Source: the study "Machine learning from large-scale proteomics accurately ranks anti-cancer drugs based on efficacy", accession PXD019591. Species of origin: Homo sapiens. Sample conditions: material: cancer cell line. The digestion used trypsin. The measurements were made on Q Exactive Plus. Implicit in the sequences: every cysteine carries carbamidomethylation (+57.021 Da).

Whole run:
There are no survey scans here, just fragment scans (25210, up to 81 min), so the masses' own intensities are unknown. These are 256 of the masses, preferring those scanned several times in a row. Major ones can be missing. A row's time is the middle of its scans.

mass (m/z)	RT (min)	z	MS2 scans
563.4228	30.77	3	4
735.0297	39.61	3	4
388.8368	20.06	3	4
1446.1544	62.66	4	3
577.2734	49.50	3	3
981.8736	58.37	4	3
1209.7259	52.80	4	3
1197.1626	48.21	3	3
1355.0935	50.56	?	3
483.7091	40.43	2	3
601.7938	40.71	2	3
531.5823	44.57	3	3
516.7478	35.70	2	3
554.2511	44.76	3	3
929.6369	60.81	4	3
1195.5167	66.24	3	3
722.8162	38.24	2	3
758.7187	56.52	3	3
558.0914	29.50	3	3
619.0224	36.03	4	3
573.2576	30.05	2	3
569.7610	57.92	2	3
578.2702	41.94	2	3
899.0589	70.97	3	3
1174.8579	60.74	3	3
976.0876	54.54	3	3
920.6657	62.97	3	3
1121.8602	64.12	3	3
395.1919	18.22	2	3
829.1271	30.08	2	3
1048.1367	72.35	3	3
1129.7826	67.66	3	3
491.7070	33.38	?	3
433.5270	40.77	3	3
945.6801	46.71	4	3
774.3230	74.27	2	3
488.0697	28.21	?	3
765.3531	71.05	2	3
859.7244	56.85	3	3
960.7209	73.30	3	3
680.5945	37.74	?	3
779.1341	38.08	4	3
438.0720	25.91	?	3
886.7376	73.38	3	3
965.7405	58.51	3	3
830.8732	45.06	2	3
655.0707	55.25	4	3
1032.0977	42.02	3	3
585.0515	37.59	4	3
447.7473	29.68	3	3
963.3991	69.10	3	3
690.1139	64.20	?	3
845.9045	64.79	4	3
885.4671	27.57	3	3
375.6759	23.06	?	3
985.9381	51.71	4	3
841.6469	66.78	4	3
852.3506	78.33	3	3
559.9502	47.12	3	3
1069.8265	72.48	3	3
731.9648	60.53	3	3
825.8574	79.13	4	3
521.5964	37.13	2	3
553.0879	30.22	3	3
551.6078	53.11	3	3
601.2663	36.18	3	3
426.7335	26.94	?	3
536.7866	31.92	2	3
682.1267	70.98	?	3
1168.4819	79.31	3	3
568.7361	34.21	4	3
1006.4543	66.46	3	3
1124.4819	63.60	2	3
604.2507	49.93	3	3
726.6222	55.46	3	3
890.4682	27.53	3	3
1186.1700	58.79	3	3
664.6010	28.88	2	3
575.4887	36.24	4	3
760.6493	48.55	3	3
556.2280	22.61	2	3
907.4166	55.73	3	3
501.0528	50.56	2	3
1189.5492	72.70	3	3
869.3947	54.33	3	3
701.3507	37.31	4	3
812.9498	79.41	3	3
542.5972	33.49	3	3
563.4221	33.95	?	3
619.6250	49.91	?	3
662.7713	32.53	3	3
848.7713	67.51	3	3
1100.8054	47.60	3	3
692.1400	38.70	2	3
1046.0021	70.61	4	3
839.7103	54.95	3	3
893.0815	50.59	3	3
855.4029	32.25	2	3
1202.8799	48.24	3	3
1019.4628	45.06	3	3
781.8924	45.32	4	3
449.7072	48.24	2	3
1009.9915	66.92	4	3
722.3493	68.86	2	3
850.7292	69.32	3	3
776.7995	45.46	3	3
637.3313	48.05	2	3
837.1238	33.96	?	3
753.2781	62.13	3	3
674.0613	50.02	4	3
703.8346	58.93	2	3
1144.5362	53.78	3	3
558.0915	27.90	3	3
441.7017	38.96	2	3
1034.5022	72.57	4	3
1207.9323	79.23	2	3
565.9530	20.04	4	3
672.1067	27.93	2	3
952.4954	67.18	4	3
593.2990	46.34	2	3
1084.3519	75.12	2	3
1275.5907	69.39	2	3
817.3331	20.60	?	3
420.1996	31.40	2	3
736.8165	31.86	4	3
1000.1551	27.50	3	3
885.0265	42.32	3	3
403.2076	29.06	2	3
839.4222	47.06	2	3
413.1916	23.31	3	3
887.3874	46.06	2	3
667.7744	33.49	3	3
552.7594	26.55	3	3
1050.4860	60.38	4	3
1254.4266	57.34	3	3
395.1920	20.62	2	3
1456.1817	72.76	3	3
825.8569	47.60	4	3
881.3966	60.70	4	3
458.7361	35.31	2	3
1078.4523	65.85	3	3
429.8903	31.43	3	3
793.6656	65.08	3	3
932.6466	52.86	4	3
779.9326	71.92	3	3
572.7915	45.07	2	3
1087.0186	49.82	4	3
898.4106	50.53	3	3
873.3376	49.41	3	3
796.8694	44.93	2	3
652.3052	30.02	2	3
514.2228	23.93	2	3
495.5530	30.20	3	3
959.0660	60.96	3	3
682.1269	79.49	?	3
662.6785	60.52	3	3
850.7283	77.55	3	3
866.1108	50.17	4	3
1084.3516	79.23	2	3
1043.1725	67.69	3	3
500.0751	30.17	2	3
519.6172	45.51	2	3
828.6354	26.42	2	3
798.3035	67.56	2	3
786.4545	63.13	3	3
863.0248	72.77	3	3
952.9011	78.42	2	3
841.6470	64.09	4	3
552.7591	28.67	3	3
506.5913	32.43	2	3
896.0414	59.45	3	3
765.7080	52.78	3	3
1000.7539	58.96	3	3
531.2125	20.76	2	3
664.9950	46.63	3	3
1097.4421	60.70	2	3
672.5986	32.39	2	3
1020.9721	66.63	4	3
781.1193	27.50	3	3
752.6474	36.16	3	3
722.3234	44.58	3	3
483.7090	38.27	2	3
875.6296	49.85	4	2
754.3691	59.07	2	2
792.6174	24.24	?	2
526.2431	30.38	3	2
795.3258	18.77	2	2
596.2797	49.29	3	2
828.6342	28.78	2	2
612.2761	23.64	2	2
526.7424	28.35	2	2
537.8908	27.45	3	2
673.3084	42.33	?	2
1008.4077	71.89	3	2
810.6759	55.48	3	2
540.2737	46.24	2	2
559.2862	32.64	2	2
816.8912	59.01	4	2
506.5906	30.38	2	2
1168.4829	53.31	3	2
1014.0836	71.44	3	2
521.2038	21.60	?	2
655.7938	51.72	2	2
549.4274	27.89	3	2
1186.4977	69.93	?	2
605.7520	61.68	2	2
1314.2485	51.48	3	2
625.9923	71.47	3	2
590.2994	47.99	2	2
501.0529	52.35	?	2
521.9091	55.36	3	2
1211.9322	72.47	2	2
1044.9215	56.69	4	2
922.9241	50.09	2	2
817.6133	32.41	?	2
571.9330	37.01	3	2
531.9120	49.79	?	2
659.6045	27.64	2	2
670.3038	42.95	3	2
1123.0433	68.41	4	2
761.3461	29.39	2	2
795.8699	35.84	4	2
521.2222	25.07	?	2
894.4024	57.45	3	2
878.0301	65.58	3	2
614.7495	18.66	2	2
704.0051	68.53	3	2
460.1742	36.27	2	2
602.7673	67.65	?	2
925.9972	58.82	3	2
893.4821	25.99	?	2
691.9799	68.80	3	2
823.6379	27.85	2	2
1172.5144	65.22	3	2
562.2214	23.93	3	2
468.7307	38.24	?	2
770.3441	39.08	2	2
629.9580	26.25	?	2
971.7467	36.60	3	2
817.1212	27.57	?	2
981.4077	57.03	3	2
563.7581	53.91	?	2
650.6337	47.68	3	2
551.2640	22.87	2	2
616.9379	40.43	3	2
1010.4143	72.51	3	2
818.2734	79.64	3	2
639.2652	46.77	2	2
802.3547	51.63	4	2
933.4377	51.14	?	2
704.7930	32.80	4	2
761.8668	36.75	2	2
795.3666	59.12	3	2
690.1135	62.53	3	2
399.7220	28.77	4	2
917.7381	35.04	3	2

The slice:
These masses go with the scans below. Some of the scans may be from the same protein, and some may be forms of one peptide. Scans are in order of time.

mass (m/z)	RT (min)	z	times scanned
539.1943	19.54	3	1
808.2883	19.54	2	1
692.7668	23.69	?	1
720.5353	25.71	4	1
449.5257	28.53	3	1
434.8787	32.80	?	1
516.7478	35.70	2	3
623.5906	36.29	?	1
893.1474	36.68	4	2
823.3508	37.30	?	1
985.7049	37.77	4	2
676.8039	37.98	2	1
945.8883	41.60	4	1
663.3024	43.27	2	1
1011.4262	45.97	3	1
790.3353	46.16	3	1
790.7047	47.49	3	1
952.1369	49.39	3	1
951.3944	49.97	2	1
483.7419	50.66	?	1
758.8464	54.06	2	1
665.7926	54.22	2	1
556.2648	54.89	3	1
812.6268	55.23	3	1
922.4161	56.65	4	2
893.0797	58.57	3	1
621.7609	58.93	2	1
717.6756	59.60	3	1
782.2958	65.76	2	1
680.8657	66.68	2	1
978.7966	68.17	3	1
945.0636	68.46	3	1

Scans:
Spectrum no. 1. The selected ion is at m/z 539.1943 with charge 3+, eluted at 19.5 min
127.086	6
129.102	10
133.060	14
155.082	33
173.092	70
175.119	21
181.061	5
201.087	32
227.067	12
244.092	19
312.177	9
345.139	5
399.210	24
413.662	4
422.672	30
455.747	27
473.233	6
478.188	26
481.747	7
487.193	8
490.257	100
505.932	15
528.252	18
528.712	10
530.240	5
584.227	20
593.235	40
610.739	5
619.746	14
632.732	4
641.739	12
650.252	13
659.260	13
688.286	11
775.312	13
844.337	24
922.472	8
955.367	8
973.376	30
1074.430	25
Top hit: AEDQTES[+79.9663]SCESHR
Probability: 95%
Other possibilities: AEDQTESS[+79.9663]CESHR - 5%
From: Multiple myeloma tumor-associated protein 2 (MMTAG2, Q9BU76)
Assignments (first sequence): 173.092 a(2), 175.119 y(1), 201.087 b(2), 244.092 int(DQ), 312.177 y(2), 345.139 int(DQT), 399.210 y(3), 422.672 y(7)-H3PO4++, 487.193 y(8)-H3PO4++, 528.252 y(4), 659.260 y(11)-H3PO4++, 688.286 y(5), 775.312 y(6), 844.337 y(7)-H3PO4, 973.376 y(8)-H3PO4, 1074.430 y(9)-H3PO4

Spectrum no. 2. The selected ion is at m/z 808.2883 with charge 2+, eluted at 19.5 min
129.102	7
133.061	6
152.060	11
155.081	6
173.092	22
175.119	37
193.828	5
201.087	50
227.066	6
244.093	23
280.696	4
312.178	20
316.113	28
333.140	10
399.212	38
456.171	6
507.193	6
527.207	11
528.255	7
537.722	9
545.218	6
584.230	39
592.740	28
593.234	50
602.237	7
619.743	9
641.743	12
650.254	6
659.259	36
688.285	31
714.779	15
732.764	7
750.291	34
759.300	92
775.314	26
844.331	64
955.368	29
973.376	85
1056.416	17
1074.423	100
Same neutral mass as scan 1, in a different charge state and at about the same time. Shared peaks include scan 1's b(2), y(1), y(2), y(3), y(4), y(5) and y(6).
Top hit: AEDQTES[+79.9663]SCESHR
Probability: 95%
From: Multiple myeloma tumor-associated protein 2 (MMTAG2, Q9BU76)
Assignments: 173.092 a(2), 175.119 y(1), 201.087 b(2), 244.093 int(DQ), 312.178 y(2), 316.113 b(3), 399.212 y(3), 527.207 b(5)-H2O, 528.255 y(4), 537.722 y(9)-H3PO4++, 545.218 b(5), 659.259 y(11)-H3PO4++, 688.285 y(5), 759.300 p-H3PO4++, 775.314 y(6), 844.331 y(7)-H3PO4, 973.376 y(8)-H3PO4, 1074.423 y(9)-H3PO4

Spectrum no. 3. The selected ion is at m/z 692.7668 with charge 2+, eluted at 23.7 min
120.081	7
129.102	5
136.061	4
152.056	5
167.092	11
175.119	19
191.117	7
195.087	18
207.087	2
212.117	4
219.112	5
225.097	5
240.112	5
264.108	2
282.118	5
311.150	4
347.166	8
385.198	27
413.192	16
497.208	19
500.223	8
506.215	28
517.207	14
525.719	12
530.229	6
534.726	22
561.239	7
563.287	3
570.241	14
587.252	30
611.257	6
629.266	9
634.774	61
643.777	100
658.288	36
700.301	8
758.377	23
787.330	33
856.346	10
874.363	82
Top hit: FAGHSEAGGGS[+79.9663]GDR
Probability: 99%
From: Serine/threonine-protein kinase PAK 4 (PAK4, O96013)
Assignments: 120.081 immonium F, 167.092 int(GH-CO), 175.119 y(1), 191.117 a(2), 195.087 int(GH), 207.087 int(HS-H2O), 219.112 b(2), 225.097 int(HS), 264.108 int(GHS-H2O), 282.118 int(GHS), 347.166 y(3), 385.198 a(4), 413.192 b(4), 500.223 b(5), 506.215 y(11)-H3PO4++, 530.229 y(6)-H3PO4, 534.726 y(12)-H3PO4++, 570.241 y(13)-H3PO4++, 587.252 y(7)-H3PO4, 611.257 b(6)-H2O, 629.266 b(6), 643.777 p-H3PO4++, 658.288 y(8)-H3PO4, 700.301 b(7), 787.330 y(9)-H3PO4, 874.363 y(10)-H3PO4

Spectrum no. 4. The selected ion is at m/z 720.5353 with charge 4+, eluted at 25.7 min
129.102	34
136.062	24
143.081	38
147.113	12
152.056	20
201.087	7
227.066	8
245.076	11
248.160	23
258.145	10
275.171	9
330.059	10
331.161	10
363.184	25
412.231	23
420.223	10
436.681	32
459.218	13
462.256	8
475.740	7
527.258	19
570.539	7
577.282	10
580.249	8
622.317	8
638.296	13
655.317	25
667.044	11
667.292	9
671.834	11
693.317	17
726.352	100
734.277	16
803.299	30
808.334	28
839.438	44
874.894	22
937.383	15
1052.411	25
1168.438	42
Top hit: KSDGACDS[+79.9663]PSSDKENS[+79.9663]SQIAQDHQK
Probability: 25%
Other possibilities: KSDGACDS[+79.9663]PSS[+79.9663]DKENSSQIAQDHQK - 20%; KSDGACDS[+79.9663]PSSDKENSS[+79.9663]QIAQDHQK - 20%; KSDGACDS[+79.9663]PS[+79.9663]SDKENSSQIAQDHQK - 20%
From: Tyrosine-protein kinase BAZ1B (BAZ1B, Q9UIG0), if the peptide is right
Assignments (first sequence): 129.102 y(1)-H2O, 147.113 y(1), 258.145 y(2)-NH3, 275.171 y(2), 331.161 b(3), 412.231 y(3), 420.223 y(7)++, 459.218 b(5), 475.740 y(8)-NH3++, 527.258 y(4), 655.317 y(5), 726.352 y(6), 734.277 b(7), 803.299 b(8)-H3PO4, 839.438 y(7)

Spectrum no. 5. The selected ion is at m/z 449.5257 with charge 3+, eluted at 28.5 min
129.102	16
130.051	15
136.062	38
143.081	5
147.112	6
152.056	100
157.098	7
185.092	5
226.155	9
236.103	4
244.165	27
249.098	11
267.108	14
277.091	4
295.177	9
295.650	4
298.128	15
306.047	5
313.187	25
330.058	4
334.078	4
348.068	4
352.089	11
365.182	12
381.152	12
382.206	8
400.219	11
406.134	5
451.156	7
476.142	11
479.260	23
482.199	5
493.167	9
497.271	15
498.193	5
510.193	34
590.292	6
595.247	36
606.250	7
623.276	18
Top hit: NEHELEPSS[+79.9663]PK
Probability: 85%
Other possibilities: NEHELEPS[+79.9663]SPK - 10%
From: PHD finger protein 6 (PHF6, Q8IWS0)
Assignments (first sequence): 129.102 y(1)-H2O, 147.112 y(1), 157.098 y(3)-H3PO4++, 185.092 int(PS), 226.155 y(2)-H2O, 244.165 y(2), 249.098 int(EH-H2O), 267.108 int(EH), 298.128 y(5)++, 313.187 y(3)-H3PO4, 334.078 int(PSS[+79.9663]-H2O), 352.089 int(PSS[+79.9663]), 381.152 b(3), 400.219 y(4)-H3PO4, 482.199 a(4), 493.167 b(4)-NH3, 497.271 y(5)-H3PO4, 498.193 y(4), 510.193 b(4), 595.247 y(5), 606.250 b(5)-NH3, 623.276 b(5)

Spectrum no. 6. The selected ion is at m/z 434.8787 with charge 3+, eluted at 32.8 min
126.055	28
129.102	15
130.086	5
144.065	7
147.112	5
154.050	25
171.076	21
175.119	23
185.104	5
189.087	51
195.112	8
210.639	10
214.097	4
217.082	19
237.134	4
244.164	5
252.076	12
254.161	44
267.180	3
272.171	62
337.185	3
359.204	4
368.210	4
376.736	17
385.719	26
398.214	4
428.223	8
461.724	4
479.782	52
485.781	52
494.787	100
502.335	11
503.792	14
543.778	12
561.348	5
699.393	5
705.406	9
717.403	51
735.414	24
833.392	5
Top hit: SEPRPPIS[+79.9663]SPR
Probability: 85%
Other possibilities: SEPRPPISS[+79.9663]PR - 10%
From: Rab11 family-interacting protein 1 (RAB11FIP1, Q6WKZ4)
Assignments (first sequence): 175.119 y(1), 189.087 a(2), 195.112 int(PP), 217.082 b(2), 254.161 y(2)-H2O, 272.171 y(2), 359.204 y(3), 368.210 y(7)-H3PO4++, 428.223 y(4)-H3PO4, 494.787 y(9)-H3PO4++, 543.778 y(9)++, 561.348 int(PRPPI), 735.414 y(7)-H3PO4, 833.392 y(7)

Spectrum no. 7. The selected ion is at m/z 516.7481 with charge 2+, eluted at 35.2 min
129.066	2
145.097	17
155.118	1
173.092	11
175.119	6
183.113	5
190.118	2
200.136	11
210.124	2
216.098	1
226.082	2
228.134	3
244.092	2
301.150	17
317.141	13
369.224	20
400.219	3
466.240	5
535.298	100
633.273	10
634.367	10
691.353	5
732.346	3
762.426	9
Top hit: TAQVPS[+79.9663]PPR
Probability: 99%
From: Apoptotic chromatin condensation inducer in the nucleus (ACIN1, Q9UKV3)
Assignments: 145.097 a(2), 173.092 b(2), 175.119 y(1), 228.134 int(QV), 301.150 b(3), 317.141 y(5)++, 369.224 y(3), 400.219 b(4), 535.298 y(5)-H3PO4, 633.273 y(5), 634.367 y(6)-H3PO4, 732.346 y(6), 762.426 y(7)-H3PO4

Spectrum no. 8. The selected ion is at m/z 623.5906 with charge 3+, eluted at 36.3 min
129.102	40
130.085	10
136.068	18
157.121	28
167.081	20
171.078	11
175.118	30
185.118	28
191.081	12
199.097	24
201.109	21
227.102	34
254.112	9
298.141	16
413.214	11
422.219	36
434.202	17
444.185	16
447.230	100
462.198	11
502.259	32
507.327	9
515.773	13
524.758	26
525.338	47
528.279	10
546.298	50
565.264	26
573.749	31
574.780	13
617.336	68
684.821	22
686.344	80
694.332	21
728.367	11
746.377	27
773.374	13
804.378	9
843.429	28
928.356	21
Top hit: LAEDEGDS[+79.9663]EPEAVGQSR
Probability: 90%
From: Tyrosine-protein kinase BAZ1B (BAZ1B, Q9UIG0)
Assignments: 175.118 y(1), 298.141 int(PEA), 413.214 y(8)-H2O++, 422.219 y(8)++, 447.230 y(4), 546.298 y(5), 617.336 y(6), 728.367 y(7)-H2O, 746.377 y(7), 843.429 y(8), 928.356 b(9)-H3PO4

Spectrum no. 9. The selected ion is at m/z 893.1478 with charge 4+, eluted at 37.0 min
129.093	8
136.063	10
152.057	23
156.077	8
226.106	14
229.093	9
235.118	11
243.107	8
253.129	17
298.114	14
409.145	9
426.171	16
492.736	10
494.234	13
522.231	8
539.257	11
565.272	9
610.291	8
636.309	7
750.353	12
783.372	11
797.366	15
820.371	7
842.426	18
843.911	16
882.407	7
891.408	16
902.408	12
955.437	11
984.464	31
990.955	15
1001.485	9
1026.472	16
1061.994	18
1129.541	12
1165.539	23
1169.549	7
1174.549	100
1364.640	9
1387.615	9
Top hit: NNS[+79.9663]QIASGQNQPQAAAGSHQLSMGQPHNAAGPSPH
Probability: 98%
From: Rho GTPase-activating protein 17 (ARHGAP17, Q68EM7)
Assignments: 156.077 y(1), 229.093 b(2), 235.118 y(2)-H2O, 243.107 int(QN), 253.129 y(2), 298.114 b(3)-H3PO4, 409.145 int(S[+79.9663]QI), 426.171 b(4)-H3PO4, 492.736 y(10)++, 494.234 y(5), 539.257 b(5)-H3PO4, 565.272 y(6), 610.291 b(6)-H3PO4, 636.309 y(7), 750.353 y(8), 783.372 y(24)+++, 882.407 b(9)-H3PO4, 955.437 y(19)++, 984.464 y(10), 990.955 y(20)++, 1026.472 y(21)++, 1061.994 y(22)++, 1165.539 y(24)-H2O++, 1169.549 y(12), 1174.549 y(24)++, 1387.615 y(14)

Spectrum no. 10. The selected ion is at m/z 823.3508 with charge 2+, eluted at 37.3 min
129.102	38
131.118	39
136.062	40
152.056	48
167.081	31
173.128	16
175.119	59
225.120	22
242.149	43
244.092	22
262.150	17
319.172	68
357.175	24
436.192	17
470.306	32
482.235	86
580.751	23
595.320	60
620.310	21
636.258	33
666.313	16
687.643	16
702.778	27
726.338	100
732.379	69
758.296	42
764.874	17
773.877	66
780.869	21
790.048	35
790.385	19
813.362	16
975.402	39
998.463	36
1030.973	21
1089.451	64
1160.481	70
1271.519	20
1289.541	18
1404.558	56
Top hit: LQDEANY[+79.9663]HLYGSR
Probability: 99%
From: Receptor-interacting serine/threonine-protein kinase 1 (RIPK1, Q13546)
Assignments: 175.119 y(1), 225.120 b(2)-NH3, 242.149 b(2), 244.092 int(QD), 262.150 y(2), 319.172 y(3), 357.175 b(3), 482.235 y(4), 580.751 y(9)++, 595.320 y(5), 636.258 y(10)-H2O++, 702.778 y(11)++, 732.379 y(6), 758.296 y(12)-NH3++, 975.402 y(7), 1089.451 y(8), 1160.481 y(9), 1271.519 y(10)-H2O, 1289.541 y(10), 1404.558 y(11)

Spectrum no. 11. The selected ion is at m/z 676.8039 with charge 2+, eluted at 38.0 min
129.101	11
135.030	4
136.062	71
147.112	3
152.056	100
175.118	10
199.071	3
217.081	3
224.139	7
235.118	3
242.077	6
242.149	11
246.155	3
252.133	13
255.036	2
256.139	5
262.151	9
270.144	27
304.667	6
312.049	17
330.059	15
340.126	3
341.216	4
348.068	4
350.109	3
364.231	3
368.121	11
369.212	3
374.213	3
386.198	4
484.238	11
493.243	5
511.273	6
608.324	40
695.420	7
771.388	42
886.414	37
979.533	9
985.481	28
Top hit: S[+79.9663]SLVDYPHQAR
Probability: 60%
Other possibilities: SS[+79.9663]LVDYPHQAR - 35%
From: Rho GTPase-activating protein 45 (ARHGAP45, Q92619)
Assignments (first sequence): 175.118 y(1), 235.118 int(PH), 246.155 y(2), 255.036 b(2), 270.144 b(3)-H3PO4, 304.667 y(5)++, 340.126 a(3), 350.109 b(3)-H2O, 368.121 b(3), 369.212 b(4)-H3PO4, 374.213 y(3), 386.198 y(6)++, 484.238 b(5)-H3PO4, 493.243 y(8)++, 511.273 y(4), 608.324 y(5), 771.388 y(6), 886.414 y(7), 985.481 y(8)

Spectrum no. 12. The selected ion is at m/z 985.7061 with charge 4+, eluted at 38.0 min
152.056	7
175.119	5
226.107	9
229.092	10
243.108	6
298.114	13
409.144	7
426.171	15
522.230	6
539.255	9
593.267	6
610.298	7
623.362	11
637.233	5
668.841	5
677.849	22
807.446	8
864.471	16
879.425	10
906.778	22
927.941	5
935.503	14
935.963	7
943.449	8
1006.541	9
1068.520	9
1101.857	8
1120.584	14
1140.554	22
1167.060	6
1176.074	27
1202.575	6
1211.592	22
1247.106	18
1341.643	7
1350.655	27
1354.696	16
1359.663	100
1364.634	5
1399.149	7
Against scan 9, the neutral mass is about 370.23 Da heavier. Shared peaks include scan 9's b(2). Shifted by that mass: that scan's y(2) to 623.362 (y(5) here), y(5) to 864.471 (y(8) here), y(6) to 935.503 (y(9) here), y(7) to 1006.541 (y(10) here), y(8) to 1120.584 (y(11) here).
Top hit: NNS[+79.9663]QIASGQNQPQAAAGSHQLSMGQPHNAAGPSPHTLR
Probability: 99%
From: Rho GTPase-activating protein 17 (ARHGAP17, Q68EM7)
Assignments: 175.119 y(1), 229.092 b(2), 243.108 int(QN), 298.114 b(3)-H3PO4, 409.144 int(S[+79.9663]QI), 426.171 b(4)-H3PO4, 539.255 b(5)-H3PO4, 610.298 b(6)-H3PO4, 623.362 y(5), 637.233 b(5), 668.841 y(13)-H2O++, 677.849 y(13)++, 807.446 y(7), 864.471 y(8), 879.425 y(17)++, 906.778 y(27)+++, 935.503 y(9), 935.963 y(18)++, 1006.541 y(10), 1068.520 y(20)++, 1101.857 y(33)+++, 1120.584 y(11), 1140.554 y(22)++, 1167.060 y(23)-H2O++, 1176.074 y(23)++, 1202.575 y(24)-H2O++, 1211.592 y(24)++, 1247.106 y(25)++, 1350.655 y(27)-H2O++, 1354.696 y(13), 1359.663 y(27)++

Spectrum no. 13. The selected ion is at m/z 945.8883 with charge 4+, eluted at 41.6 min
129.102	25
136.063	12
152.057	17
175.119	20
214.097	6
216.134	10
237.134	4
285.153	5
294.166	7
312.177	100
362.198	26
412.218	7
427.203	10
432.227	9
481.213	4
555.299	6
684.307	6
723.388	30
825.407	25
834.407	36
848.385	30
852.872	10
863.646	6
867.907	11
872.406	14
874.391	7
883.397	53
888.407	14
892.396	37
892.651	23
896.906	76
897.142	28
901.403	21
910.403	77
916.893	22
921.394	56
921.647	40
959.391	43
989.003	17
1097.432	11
Top hit: KSSFNVS[+79.9663]DVARPEAAGS[+79.9663]PPEEGGCTEGT[+79.9663]PAKDHR
Probability: 40%
Other possibilities: KSS[+79.9663]FNVSDVARPEAAGS[+79.9663]PPEEGGCTEGT[+79.9663]PAKDHR - 30%; KS[+79.9663]SFNVSDVARPEAAGS[+79.9663]PPEEGGCTEGT[+79.9663]PAKDHR - 5%
From: Rho GTPase-activating protein 45 (ARHGAP45, Q92619), if the peptide is right
Assignments (first sequence): 175.119 y(1), 216.134 b(2), 285.153 b(3)-H2O, 294.166 y(2)-H2O, 312.177 y(2), 362.198 y(6)++, 412.218 int(PAKD), 427.203 y(3), 432.227 b(4)-H2O, 481.213 y(8)++, 555.299 y(4), 684.307 y(13)-H3PO4++, 723.388 y(6), 883.397 b(17)-H3PO4++, 910.403 y(17)-H3PO4++, 921.394 p-H3PO4++++, 921.647 p-H3PO4++++ iso1, 959.391 y(17)++

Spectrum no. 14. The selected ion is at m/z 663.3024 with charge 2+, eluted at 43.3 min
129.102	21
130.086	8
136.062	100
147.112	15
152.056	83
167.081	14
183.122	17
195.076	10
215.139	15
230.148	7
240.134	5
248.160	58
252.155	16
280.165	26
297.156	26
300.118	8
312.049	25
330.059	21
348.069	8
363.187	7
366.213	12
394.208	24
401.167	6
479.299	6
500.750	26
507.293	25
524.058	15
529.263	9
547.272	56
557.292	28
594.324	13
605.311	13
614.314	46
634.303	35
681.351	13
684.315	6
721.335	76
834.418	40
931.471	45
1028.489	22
Top hit: GGLS[+79.9663]PLSSPSDTK
Probability: 99%
From: Apoptotic chromatin condensation inducer in the nucleus (ACIN1, Q9UKV3)
Assignments: 129.102 y(1)-H2O, 130.086 y(1)-NH3, 147.112 y(1), 230.148 y(2)-H2O, 248.160 y(2), 297.156 b(4)-H3PO4, 300.118 int(PSD), 363.187 y(3), 394.208 b(5)-H3PO4, 401.167 int(PSDT), 500.750 y(10)-H3PO4++, 507.293 b(6)-H3PO4, 529.263 y(5)-H2O, 547.272 y(5), 557.292 y(11)-H3PO4++, 594.324 b(7)-H3PO4, 614.314 p-H3PO4++, 634.303 y(6), 681.351 b(8)-H3PO4, 721.335 y(7), 834.418 y(8), 931.471 y(9)

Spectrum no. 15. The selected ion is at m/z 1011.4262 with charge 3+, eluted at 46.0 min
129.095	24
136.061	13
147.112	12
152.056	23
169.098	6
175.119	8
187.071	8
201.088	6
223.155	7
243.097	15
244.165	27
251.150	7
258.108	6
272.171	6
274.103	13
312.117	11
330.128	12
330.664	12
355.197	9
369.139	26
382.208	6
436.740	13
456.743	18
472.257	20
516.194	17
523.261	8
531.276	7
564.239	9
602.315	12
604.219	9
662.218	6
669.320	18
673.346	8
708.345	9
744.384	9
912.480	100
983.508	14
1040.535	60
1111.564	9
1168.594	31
Top hit: [+42.0106]-AESGESGGPPGSQDS[+79.9663]AAGAEGAGAPAAAASAEPK
Probability: 40%
Other possibilities: [+42.0106]-AESGESGGPPGS[+79.9663]QDSAAGAEGAGAPAAAASAEPK - 35%; [+42.0106]-AESGES[+79.9663]GGPPGSQDSAAGAEGAGAPAAAASAEPK - 10%
From: Ubiquilin-1 (UBQLN1, Q9UMX0)
Assignments (first sequence): 147.112 y(1), 169.098 int(AP), 187.071 int(GE), 201.088 int(AE), 243.097 b(2), 244.165 y(2), 258.108 int(GAE), 274.103 int(ESG), 312.117 b(3)-H2O, 330.128 b(3), 355.197 y(3)-H2O, 369.139 b(4)-H2O, 382.208 int(PAAAA), 456.743 y(10)++, 516.194 b(5), 531.276 y(5), 602.315 y(6), 673.346 y(7), 744.384 y(8), 912.480 y(10), 983.508 y(11), 1040.535 y(12), 1111.564 y(13), 1168.594 y(14)

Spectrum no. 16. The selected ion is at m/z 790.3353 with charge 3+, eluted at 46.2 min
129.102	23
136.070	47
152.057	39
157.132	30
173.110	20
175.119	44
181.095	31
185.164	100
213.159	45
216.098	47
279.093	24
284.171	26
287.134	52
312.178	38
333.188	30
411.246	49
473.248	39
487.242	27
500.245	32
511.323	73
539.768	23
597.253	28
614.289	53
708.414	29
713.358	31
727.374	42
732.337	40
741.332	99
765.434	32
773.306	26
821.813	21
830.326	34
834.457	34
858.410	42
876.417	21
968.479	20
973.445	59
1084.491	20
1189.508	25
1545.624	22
Top hit: VLSQALNGDS[+79.9663]DSEDMLNSEHK
Probability: 95%
From: Bromodomain and WD repeat-containing protein 1 (BRWD1, Q9NSI6)
Assignments: 129.102 y(1)-H2O, 185.164 a(2), 213.159 b(2), 216.098 int(SQ), 284.171 y(2), 287.134 int(SQA), 500.245 y(4), 597.253 y(5)-NH3, 614.289 y(5), 727.374 y(6), 765.434 b(8)-H2O, 773.306 y(14)-H3PO4++, 830.326 y(15)-H3PO4++, 858.410 y(7), 973.445 y(8), 1189.508 y(10), 1545.624 y(14)-H3PO4

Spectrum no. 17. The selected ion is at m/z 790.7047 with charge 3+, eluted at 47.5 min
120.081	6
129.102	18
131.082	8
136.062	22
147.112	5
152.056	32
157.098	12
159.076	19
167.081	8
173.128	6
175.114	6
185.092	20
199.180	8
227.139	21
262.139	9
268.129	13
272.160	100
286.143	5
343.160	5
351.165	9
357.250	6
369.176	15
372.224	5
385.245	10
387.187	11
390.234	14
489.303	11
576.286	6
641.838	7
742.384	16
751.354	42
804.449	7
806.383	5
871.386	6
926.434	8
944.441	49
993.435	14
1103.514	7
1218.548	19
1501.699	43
Top hit: SAIIPSTTPSVDS[+79.9663]DDESVVKDK
Probability: 85%
Other possibilities: SAIIPSTTPSVDSDDES[+79.9663]VVKDK - 10%; SAIIPSTTPS[+79.9663]VDSDDESVVKDK - 5%
From: Rab11 family-interacting protein 1 (RAB11FIP1, Q6WKZ4)
Assignments (first sequence): 129.102 y(1)-H2O, 131.082 a(2), 147.112 y(1), 157.098 int(PS-CO), 159.076 b(2), 167.081 int(PS-H2O), 185.092 int(PS), 262.139 y(2), 272.160 b(3), 357.250 a(4), 372.224 y(3)-H2O, 385.245 b(4), 387.187 int(PSTT), 390.234 y(3), 489.303 y(4), 751.354 y(14)-H3PO4++, 804.449 y(7), 944.441 y(18)-H3PO4++, 993.435 y(18)++, 1103.514 y(10)-H3PO4, 1218.548 y(11)-H3PO4, 1501.699 y(14)-H3PO4

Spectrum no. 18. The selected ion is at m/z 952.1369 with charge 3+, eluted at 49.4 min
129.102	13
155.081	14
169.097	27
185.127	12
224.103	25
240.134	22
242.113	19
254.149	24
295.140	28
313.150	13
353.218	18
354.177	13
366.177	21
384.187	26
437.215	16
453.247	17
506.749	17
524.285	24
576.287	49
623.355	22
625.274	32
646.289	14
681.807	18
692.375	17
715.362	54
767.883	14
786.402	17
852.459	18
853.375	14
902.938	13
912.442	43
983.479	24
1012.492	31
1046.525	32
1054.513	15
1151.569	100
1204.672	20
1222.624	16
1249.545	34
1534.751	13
Top hit: LASVPAGGAVAVSAAPGSAAPAAGS[+79.9663]APAAAEEK
Probability: 90%
From: Large ribosomal subunit protein P2 (RPLP2, P05387)
Assignments: 129.102 y(1)-H2O, 155.081 int(PG), 169.097 int(PA), 185.127 b(2), 224.103 int(PGS-H2O), 240.134 int(AAP), 242.113 int(PGS), 254.149 b(3)-H2O, 313.150 int(APGS), 353.218 b(4)-H2O, 354.177 int(PAGGA), 384.187 int(PGSAA), 453.247 int(PAGGAV), 576.287 y(13)-H3PO4++, 625.274 y(13)++, 715.362 y(7), 767.883 y(18)-H3PO4++, 786.402 y(8), 912.442 y(10)-H3PO4, 983.479 y(11)-H3PO4, 1054.513 y(12)-H3PO4, 1151.569 y(13)-H3PO4, 1204.672 b(15)-H2O, 1222.624 y(14)-H3PO4, 1249.545 y(13), 1534.751 y(18)-H3PO4

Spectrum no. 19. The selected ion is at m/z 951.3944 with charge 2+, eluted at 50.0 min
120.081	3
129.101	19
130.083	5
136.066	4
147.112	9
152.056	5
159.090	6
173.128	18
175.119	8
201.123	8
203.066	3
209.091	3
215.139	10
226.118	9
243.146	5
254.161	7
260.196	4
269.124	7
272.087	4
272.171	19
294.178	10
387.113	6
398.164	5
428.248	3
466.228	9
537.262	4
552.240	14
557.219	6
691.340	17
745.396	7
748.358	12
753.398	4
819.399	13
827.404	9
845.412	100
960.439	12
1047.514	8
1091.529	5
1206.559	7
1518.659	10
Top hit: SISDSDS[+79.9663]GLDPGPGAGDFK
Probability: 60%
Other possibilities: SISDS[+79.9663]DSGLDPGPGAGDFK - 30%; SIS[+79.9663]DSDSGLDPGPGAGDFK - 10%
From: Rho GTPase-activating protein 45 (ARHGAP45, Q92619)
Assignments (first sequence): 120.081 immonium F, 129.101 y(1)-H2O, 147.112 y(1), 173.128 a(2), 201.123 b(2), 203.066 int(SD), 226.118 int(PGA), 294.178 y(2), 398.164 int(PGAGD), 466.228 y(4), 537.262 y(5), 691.340 y(7), 748.358 y(8), 827.404 y(9)-H2O, 845.412 y(9), 960.439 y(10)

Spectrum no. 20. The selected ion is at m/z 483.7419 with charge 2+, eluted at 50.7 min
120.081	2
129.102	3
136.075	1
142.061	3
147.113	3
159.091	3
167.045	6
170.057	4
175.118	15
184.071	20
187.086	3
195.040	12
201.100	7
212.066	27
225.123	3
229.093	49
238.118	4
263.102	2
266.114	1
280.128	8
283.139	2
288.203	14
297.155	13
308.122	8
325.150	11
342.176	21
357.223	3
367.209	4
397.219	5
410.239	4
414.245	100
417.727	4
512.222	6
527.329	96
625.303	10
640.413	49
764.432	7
Top hit: NNLLGS[+79.9663]LR
Probability: 99%
From: Triacylglycerol hydrolase DDHD2 (DDHD2, O94830)
Assignments: 175.118 y(1), 201.100 a(2), 212.066 b(2)-NH3, 229.093 b(2), 288.203 y(2), 325.150 b(3)-NH3, 342.176 b(3), 357.223 y(3)-H3PO4, 414.245 y(4)-H3PO4, 512.222 y(4), 527.329 y(5)-H3PO4, 625.303 y(5), 640.413 y(6)-H3PO4

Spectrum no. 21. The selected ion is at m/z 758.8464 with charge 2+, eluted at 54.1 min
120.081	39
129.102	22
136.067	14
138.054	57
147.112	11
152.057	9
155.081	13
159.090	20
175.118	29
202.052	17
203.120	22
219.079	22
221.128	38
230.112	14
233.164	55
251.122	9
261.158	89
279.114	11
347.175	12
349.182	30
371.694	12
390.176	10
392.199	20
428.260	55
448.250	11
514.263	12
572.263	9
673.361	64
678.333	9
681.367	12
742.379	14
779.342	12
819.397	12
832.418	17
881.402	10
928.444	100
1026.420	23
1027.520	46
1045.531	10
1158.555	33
Top hit: IFMVGES[+79.9663]PQVSSR
Probability: 99%
From: DNA helicase B (HELB, Q8NG08)
Assignments: 120.081 immonium F, 175.118 y(1), 233.164 a(2), 251.122 int(FM-CO), 261.158 b(2), 279.114 int(FM), 349.182 y(3), 371.694 y(7)-H3PO4++, 392.199 b(3), 448.250 y(4), 514.263 y(10)-H3PO4++, 673.361 y(6), 742.379 y(7)-H3PO4, 928.444 y(9)-H3PO4, 1026.420 y(9), 1027.520 y(10)-H3PO4, 1158.555 y(11)-H3PO4

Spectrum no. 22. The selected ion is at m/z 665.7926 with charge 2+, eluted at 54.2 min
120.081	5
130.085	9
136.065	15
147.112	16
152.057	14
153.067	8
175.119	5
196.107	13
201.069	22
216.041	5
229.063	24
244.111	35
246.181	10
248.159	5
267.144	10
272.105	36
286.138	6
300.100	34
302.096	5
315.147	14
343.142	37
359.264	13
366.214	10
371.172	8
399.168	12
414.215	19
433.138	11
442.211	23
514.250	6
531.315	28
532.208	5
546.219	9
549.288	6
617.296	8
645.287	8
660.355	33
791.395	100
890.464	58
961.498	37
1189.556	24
Top hit: AS[+79.9663]MAVMEGDLVK
Probability: 99%
From: Rho GTPase-activating protein 17 (ARHGAP17, Q68EM7)
Assignments: 130.085 y(1)-NH3, 147.112 y(1), 246.181 y(2), 272.105 b(3)-H3PO4, 286.138 int(GDL), 302.096 int(EGD), 343.142 b(4)-H3PO4, 359.264 y(3), 433.138 int(MEGD), 442.211 b(5)-H3PO4, 531.315 y(5), 660.355 y(6), 791.395 y(7), 890.464 y(8), 961.498 y(9)

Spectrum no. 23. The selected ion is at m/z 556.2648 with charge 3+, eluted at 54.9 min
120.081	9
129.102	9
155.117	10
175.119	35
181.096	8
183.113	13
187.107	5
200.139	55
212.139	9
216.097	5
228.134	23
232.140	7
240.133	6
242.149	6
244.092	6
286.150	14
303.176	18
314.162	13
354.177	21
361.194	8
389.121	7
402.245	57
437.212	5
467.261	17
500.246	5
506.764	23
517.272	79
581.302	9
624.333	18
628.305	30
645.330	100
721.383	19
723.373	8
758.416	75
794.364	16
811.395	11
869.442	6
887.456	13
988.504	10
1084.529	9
Top hit: NLGS[+79.9663]INTELQDVQR
Probability: 99%
From: Vesicle-trafficking protein SEC22b (SEC22B, O75396)
Assignments: 175.119 y(1), 200.139 a(2), 216.097 int(NT), 228.134 b(2), 242.149 int(LQ), 244.092 int(QD), 286.150 y(2)-NH3, 303.176 y(2), 314.162 y(5)-H2O++, 354.177 b(4)-H3PO4, 402.245 y(3), 467.261 b(5)-H3PO4, 500.246 y(4)-NH3, 517.272 y(4), 581.302 b(6)-H3PO4, 628.305 y(5)-NH3, 645.330 y(5), 758.416 y(6), 811.395 b(8)-H3PO4, 869.442 y(7)-H2O, 887.456 y(7), 988.504 y(8), 1084.529 y(9)-H2O

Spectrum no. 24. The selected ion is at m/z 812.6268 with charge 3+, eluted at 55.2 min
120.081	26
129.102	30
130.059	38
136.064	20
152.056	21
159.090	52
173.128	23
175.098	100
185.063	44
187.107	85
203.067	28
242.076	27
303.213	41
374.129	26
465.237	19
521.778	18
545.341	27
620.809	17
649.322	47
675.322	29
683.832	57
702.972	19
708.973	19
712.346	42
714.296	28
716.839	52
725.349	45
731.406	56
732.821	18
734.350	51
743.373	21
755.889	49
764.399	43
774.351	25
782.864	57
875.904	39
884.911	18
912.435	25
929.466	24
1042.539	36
Top hit: DSGNWDT[+79.9663]S[+79.9663]GSELS[+79.9663]EGELEKR
Probability: 40%
Other possibilities: DSGNWDTS[+79.9663]GS[+79.9663]ELS[+79.9663]EGELEKR - 30%; DSGNWDT[+79.9663]SGS[+79.9663]ELS[+79.9663]EGELEKR - 15%
From: Pre-mRNA-processing factor 40 homolog A (PRPF40A, O75400)
Assignments (first sequence): 159.090 immonium W, 203.067 b(2), 242.076 b(3)-H2O, 303.213 y(2), 374.129 b(4), 465.237 y(8)-H3PO4++, 521.778 y(9)-H3PO4++, 545.341 y(4), 731.406 y(6), 929.466 y(8)-H3PO4

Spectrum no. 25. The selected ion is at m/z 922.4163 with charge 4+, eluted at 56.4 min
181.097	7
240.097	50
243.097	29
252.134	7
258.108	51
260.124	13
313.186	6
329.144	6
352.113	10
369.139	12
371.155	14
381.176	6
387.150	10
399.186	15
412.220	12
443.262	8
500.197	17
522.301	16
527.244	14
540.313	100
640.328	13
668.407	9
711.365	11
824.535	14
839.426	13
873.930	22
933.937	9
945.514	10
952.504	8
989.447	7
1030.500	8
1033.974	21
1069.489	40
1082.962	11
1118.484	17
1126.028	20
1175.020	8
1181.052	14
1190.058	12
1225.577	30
Top hit: [+42.0106]-AEQEPTAEQLAQIAAENEEDEHS[+79.9663]VNYKPPAQK
Probability: 90%
From: Rho GDP-dissociation inhibitor 1 (ARHGDIA, P52565)
Assignments: 240.097 int(EQ-H2O), 243.097 b(2), 258.108 int(EQ), 313.186 int(QLA), 329.144 int(AEQ), 369.139 int(EQE-H2O), 371.155 b(3), 387.150 int(EQE), 399.186 int(EPTA), 443.262 y(4), 500.197 b(4), 527.244 int(PTAEQ), 540.313 y(5), 640.328 int(PTAEQL), 668.407 y(6), 933.937 y(16)-H3PO4++, 945.514 y(8), 1033.974 y(18)-H3PO4++, 1069.489 y(19)-H3PO4++, 1082.962 y(18)++, 1118.484 y(19)++, 1126.028 y(20)-H3PO4++, 1175.020 y(20)++, 1190.058 y(21)-H3PO4++, 1225.577 y(22)-H3PO4++

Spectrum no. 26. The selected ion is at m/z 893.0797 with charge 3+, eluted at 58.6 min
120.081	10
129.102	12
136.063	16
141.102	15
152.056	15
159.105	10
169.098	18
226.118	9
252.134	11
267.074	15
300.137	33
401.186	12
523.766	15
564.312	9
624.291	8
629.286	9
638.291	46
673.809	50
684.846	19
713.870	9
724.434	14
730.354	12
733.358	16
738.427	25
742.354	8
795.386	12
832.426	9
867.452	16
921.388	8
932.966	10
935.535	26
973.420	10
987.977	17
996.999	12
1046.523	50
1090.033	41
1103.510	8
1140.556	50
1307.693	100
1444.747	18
Top hit: S[+79.9663]VMTGEQMAAFHPSSTPNPLERPI
Probability: 90%
From: Rho GTPase-activating protein 25 (ARHGAP25, P42331)
Assignments: 120.081 immonium F, 169.098 b(2)-H3PO4, 267.074 b(2), 300.137 b(3)-H3PO4, 401.186 b(4)-H3PO4, 713.870 y(13)-H2O++, 724.434 y(6), 867.452 y(16)++, 932.966 y(17)++, 935.535 y(8), 996.999 y(18)++, 1090.033 y(20)++, 1140.556 y(21)++, 1307.693 y(12), 1444.747 y(13)

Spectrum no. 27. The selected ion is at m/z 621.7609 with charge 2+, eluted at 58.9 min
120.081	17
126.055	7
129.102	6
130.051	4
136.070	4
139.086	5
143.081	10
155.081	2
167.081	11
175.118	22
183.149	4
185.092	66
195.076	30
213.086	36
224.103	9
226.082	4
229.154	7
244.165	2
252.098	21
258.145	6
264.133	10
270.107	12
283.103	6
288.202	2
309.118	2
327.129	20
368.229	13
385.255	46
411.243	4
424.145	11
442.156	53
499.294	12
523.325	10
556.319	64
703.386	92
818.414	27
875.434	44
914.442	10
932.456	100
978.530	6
Top hit: [+42.0106]-S[+79.9663]TGGDFGNPLR
Probability: 80%
Other possibilities: [+42.0106]-ST[+79.9663]GGDFGNPLR - 15%
From: Ras-related protein Rab-6A (RAB6A, P20340)
Assignments (first sequence): 120.081 immonium F, 175.118 y(1), 213.086 b(2)-H3PO4, 270.107 b(3)-H3PO4, 288.202 y(2), 327.129 b(4)-H3PO4, 368.229 y(3)-NH3, 385.255 y(3), 442.156 b(5)-H3PO4, 499.294 y(4), 556.319 y(5), 703.386 y(6), 818.414 y(7), 875.434 y(8), 914.442 y(9)-H2O, 932.456 y(9)

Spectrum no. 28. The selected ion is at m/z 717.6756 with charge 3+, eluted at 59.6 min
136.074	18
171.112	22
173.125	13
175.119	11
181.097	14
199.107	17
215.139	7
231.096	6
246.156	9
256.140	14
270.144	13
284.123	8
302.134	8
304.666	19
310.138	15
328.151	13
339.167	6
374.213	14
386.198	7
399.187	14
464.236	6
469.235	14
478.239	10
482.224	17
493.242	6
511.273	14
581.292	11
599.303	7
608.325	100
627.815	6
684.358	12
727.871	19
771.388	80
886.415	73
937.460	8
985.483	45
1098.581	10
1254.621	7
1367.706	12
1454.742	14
Top hit: PTEATVSLS[+79.9663]SLVDYPHQAR
Probability: 75%
Other possibilities: PTEATVSLSS[+79.9663]LVDYPHQAR - 20%
From: Rho GTPase-activating protein 45 (ARHGAP45, Q92619)
Assignments (first sequence): 136.074 immonium Y, 171.112 a(2), 175.119 y(1), 181.097 b(2)-H2O, 199.107 b(2), 231.096 int(TE), 246.156 y(2), 256.140 y(4)++, 284.123 int(TEA-H2O), 302.134 int(TEA), 304.666 y(5)++, 310.138 b(3)-H2O, 328.151 b(3), 374.213 y(3), 386.198 y(6)++, 399.187 b(4), 482.224 b(5)-H2O, 493.242 y(8)++, 511.273 y(4), 581.292 b(6)-H2O, 599.303 b(6), 608.325 y(5), 627.815 y(11)-H3PO4++, 684.358 y(12)-H3PO4++, 727.871 y(13)-H3PO4++, 771.388 y(6), 886.415 y(7), 985.483 y(8), 1254.621 y(11)-H3PO4, 1367.706 y(12)-H3PO4, 1454.742 y(13)-H3PO4

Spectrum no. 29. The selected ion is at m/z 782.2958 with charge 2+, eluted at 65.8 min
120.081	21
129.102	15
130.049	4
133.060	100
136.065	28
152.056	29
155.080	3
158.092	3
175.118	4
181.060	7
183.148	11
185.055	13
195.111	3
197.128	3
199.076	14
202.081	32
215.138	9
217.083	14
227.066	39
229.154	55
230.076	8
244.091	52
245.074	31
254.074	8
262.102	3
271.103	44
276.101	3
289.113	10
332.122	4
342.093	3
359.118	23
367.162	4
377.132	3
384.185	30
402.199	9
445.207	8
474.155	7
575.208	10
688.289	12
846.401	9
Top hit: NSSLLS[+79.9663]FDNEDEN
Probability: 99%
From: Uncharacterized protein KIAA1143 (KIAA1143, Q96AT1)
Assignments: 120.081 immonium F, 133.060 y(1), 185.055 b(2)-NH3, 202.081 b(2), 230.076 int(DN), 244.091 y(2)-H2O, 245.074 y(2)-NH3, 262.102 y(2), 271.103 b(3)-H2O, 289.113 b(3), 359.118 y(3)-H2O, 377.132 y(3), 384.185 b(4)-H2O, 402.199 b(4), 846.401 b(8)-H3PO4

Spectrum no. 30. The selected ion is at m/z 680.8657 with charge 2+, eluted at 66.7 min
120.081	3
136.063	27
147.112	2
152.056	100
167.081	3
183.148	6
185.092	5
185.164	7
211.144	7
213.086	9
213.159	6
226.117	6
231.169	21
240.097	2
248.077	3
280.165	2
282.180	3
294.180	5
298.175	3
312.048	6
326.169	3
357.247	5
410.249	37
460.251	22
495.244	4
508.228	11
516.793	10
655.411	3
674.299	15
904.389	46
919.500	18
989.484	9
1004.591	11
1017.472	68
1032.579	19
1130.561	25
Top hit: GRLT[+79.9663]PSPDIIVL
Probability: 90%
From: Transcriptional repressor p66-beta (GATAD2B, Q8WXI9)
Assignments: 167.081 int(PS-H2O), 185.092 int(PS), 213.086 int(PD), 213.159 y(2)-H2O, 231.169 y(2), 326.169 int(PDI), 410.249 b(4)-H3PO4, 460.251 b(9)-H3PO4++, 508.228 b(4), 516.793 b(10)-H3PO4++, 674.299 b(6)-H2O, 904.389 b(8), 919.500 b(9)-H3PO4, 989.484 a(9), 1017.472 b(9), 1032.579 b(10)-H3PO4, 1130.561 b(10)

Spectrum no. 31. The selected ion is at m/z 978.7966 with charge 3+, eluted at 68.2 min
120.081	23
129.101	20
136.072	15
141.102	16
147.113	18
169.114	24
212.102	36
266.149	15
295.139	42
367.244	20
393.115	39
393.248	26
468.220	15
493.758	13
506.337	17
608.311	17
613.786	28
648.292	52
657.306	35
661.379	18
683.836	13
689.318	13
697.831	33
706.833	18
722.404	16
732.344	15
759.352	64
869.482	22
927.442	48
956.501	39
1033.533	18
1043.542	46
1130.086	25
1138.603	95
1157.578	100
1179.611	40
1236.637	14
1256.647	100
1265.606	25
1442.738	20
Top hit: S[+79.9663]VPNT[+79.9663]PLRPNQQSVVNSSFSELFVK
Probability: 99%
From: Thyroid receptor-interacting protein 11 (TRIP11, Q15643)
Assignments: 120.081 immonium F, 129.101 y(1)-H2O, 147.113 y(1), 212.102 int(PN), 266.149 b(3)-H3PO4, 367.244 int(PLR), 393.115 int(PNT[+79.9663]), 393.248 y(3), 468.220 int(PNQQ), 506.337 y(4), 697.831 b(12)-H3PO4++, 722.404 y(6), 759.352 int(PNT[+79.9663]PLR), 869.482 y(7), 927.442 b(8)-H3PO4, 956.501 y(8), 1033.533 y(18)++, 1043.542 y(9), 1130.086 y(20)-NH3++, 1138.603 y(20)++, 1157.578 y(10), 1256.647 y(11), 1442.738 y(13)

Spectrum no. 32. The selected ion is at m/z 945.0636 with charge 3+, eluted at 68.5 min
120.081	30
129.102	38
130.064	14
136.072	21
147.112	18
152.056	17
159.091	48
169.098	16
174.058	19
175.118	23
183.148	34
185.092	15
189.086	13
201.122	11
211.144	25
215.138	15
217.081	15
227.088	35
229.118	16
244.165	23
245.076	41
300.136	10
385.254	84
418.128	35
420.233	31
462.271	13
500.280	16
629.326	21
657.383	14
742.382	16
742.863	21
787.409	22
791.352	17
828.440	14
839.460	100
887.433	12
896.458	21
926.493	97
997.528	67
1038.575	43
Top hit: LEGPGDEDADGAGS[+79.9663]PSDWASPLEDPLR
Probability: 60%
Other possibilities: LEGPGDEDADGAGSPS[+79.9663]DWASPLEDPLR - 30%
From: TBC1 domain family member 12 (TBC1D12, O60347)
Assignments (first sequence): 159.091 immonium W, 175.118 y(1), 183.148 int(PL-CO), 185.092 int(PS), 211.144 int(PL), 215.138 a(2), 217.081 int(DE-CO), 245.076 int(DE), 385.254 y(3), 420.233 y(7)++, 500.280 y(4), 629.326 y(5), 839.460 y(7), 926.493 y(8), 997.528 y(9)

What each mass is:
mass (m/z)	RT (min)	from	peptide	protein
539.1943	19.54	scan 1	AEDQTES[+79.9663]SCESHR (site uncertain)	MMTAG2
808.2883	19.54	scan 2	AEDQTES[+79.9663]SCESHR	MMTAG2
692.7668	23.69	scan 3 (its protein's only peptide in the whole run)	FAGHSEAGGGS[+79.9663]GDR	PAK4 (rests on one peptide)
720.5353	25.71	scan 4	KSDGACDS[+79.9663]PSSDKENS[+79.9663]SQIAQDHQK (only a guess)	BAZ1B, if the peptide is right
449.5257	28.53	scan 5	NEHELEPSS[+79.9663]PK (site uncertain)	PHF6
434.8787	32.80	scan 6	SEPRPPIS[+79.9663]SPR (site uncertain)	RAB11FIP1
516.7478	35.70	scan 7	TAQVPS[+79.9663]PPR	ACIN1
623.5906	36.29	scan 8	LAEDEGDS[+79.9663]EPEAVGQSR	BAZ1B
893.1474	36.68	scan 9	NNS[+79.9663]QIASGQNQPQAAAGSHQLSMGQPHNAAGPSPH	ARHGAP17
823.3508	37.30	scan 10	LQDEANY[+79.9663]HLYGSR	RIPK1
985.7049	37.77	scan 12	NNS[+79.9663]QIASGQNQPQAAAGSHQLSMGQPHNAAGPSPHTLR	ARHGAP17
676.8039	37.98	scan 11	S[+79.9663]SLVDYPHQAR (site uncertain)	ARHGAP45
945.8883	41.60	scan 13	KSSFNVS[+79.9663]DVARPEAAGS[+79.9663]PPEEGGCTEGT[+79.9663]PAKDHR (only a guess)	ARHGAP45, if the peptide is right
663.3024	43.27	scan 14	GGLS[+79.9663]PLSSPSDTK	ACIN1
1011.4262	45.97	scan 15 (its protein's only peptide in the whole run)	[+42.0106]-AESGESGGPPGSQDS[+79.9663]AAGAEGAGAPAAAASAEPK (site uncertain)	UBQLN1 (rests on one peptide)
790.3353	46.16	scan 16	VLSQALNGDS[+79.9663]DSEDMLNSEHK	BRWD1
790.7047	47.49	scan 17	SAIIPSTTPSVDS[+79.9663]DDESVVKDK (site uncertain)	RAB11FIP1
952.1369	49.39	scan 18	LASVPAGGAVAVSAAPGSAAPAAGS[+79.9663]APAAAEEK	RPLP2
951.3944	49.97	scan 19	SISDSDS[+79.9663]GLDPGPGAGDFK (site uncertain)	ARHGAP45
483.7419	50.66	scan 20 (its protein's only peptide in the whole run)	NNLLGS[+79.9663]LR	DDHD2 (rests on one peptide)
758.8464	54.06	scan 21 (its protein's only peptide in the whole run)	IFMVGES[+79.9663]PQVSSR	HELB (rests on one peptide)
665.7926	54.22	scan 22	AS[+79.9663]MAVMEGDLVK	ARHGAP17
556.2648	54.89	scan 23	NLGS[+79.9663]INTELQDVQR	SEC22B
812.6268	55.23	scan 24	DSGNWDT[+79.9663]S[+79.9663]GSELS[+79.9663]EGELEKR (site uncertain)	PRPF40A
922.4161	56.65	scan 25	[+42.0106]-AEQEPTAEQLAQIAAENEEDEHS[+79.9663]VNYKPPAQK	ARHGDIA
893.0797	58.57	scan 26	S[+79.9663]VMTGEQMAAFHPSSTPNPLERPI	ARHGAP25
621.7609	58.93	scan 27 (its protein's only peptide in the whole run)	[+42.0106]-S[+79.9663]TGGDFGNPLR (site uncertain)	RAB6A (rests on one peptide)
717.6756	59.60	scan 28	PTEATVSLS[+79.9663]SLVDYPHQAR (site uncertain)	ARHGAP45
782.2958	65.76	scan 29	NSSLLS[+79.9663]FDNEDEN	KIAA1143
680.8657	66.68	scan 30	GRLT[+79.9663]PSPDIIVL	GATAD2B
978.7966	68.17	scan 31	S[+79.9663]VPNT[+79.9663]PLRPNQQSVVNSSFSELFVK	TRIP11
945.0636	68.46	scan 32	LEGPGDEDADGAGS[+79.9663]PSDWASPLEDPLR (site uncertain)	TBC1D12

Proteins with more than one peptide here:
- Scans 6 and 17: 2 peptides of Rab11 family-interacting protein 1 (RAB11FIP1, Q6WKZ4). These scans cover residues 190-211 and 521-531 of its 1283 residues.
- Scans 7 and 14: 2 peptides of Apoptotic chromatin condensation inducer in the nucleus (ACIN1, Q9UKV3). These scans cover residues 475-487 and 999-1007 of its 1341 residues.
- Scans 9, 12 and 22: 3 peptides of Rho GTPase-activating protein 17 (ARHGAP17, Q68EM7). These scans cover residues 483-494 and 593-630 of its 881 residues.
- Scans 11, 19 and 28: 3 peptides of Rho GTPase-activating protein 45 (ARHGAP45, Q92619). These scans cover residues 623-641 and 943-961 of its 1136 residues. Scan 13 may belong here too.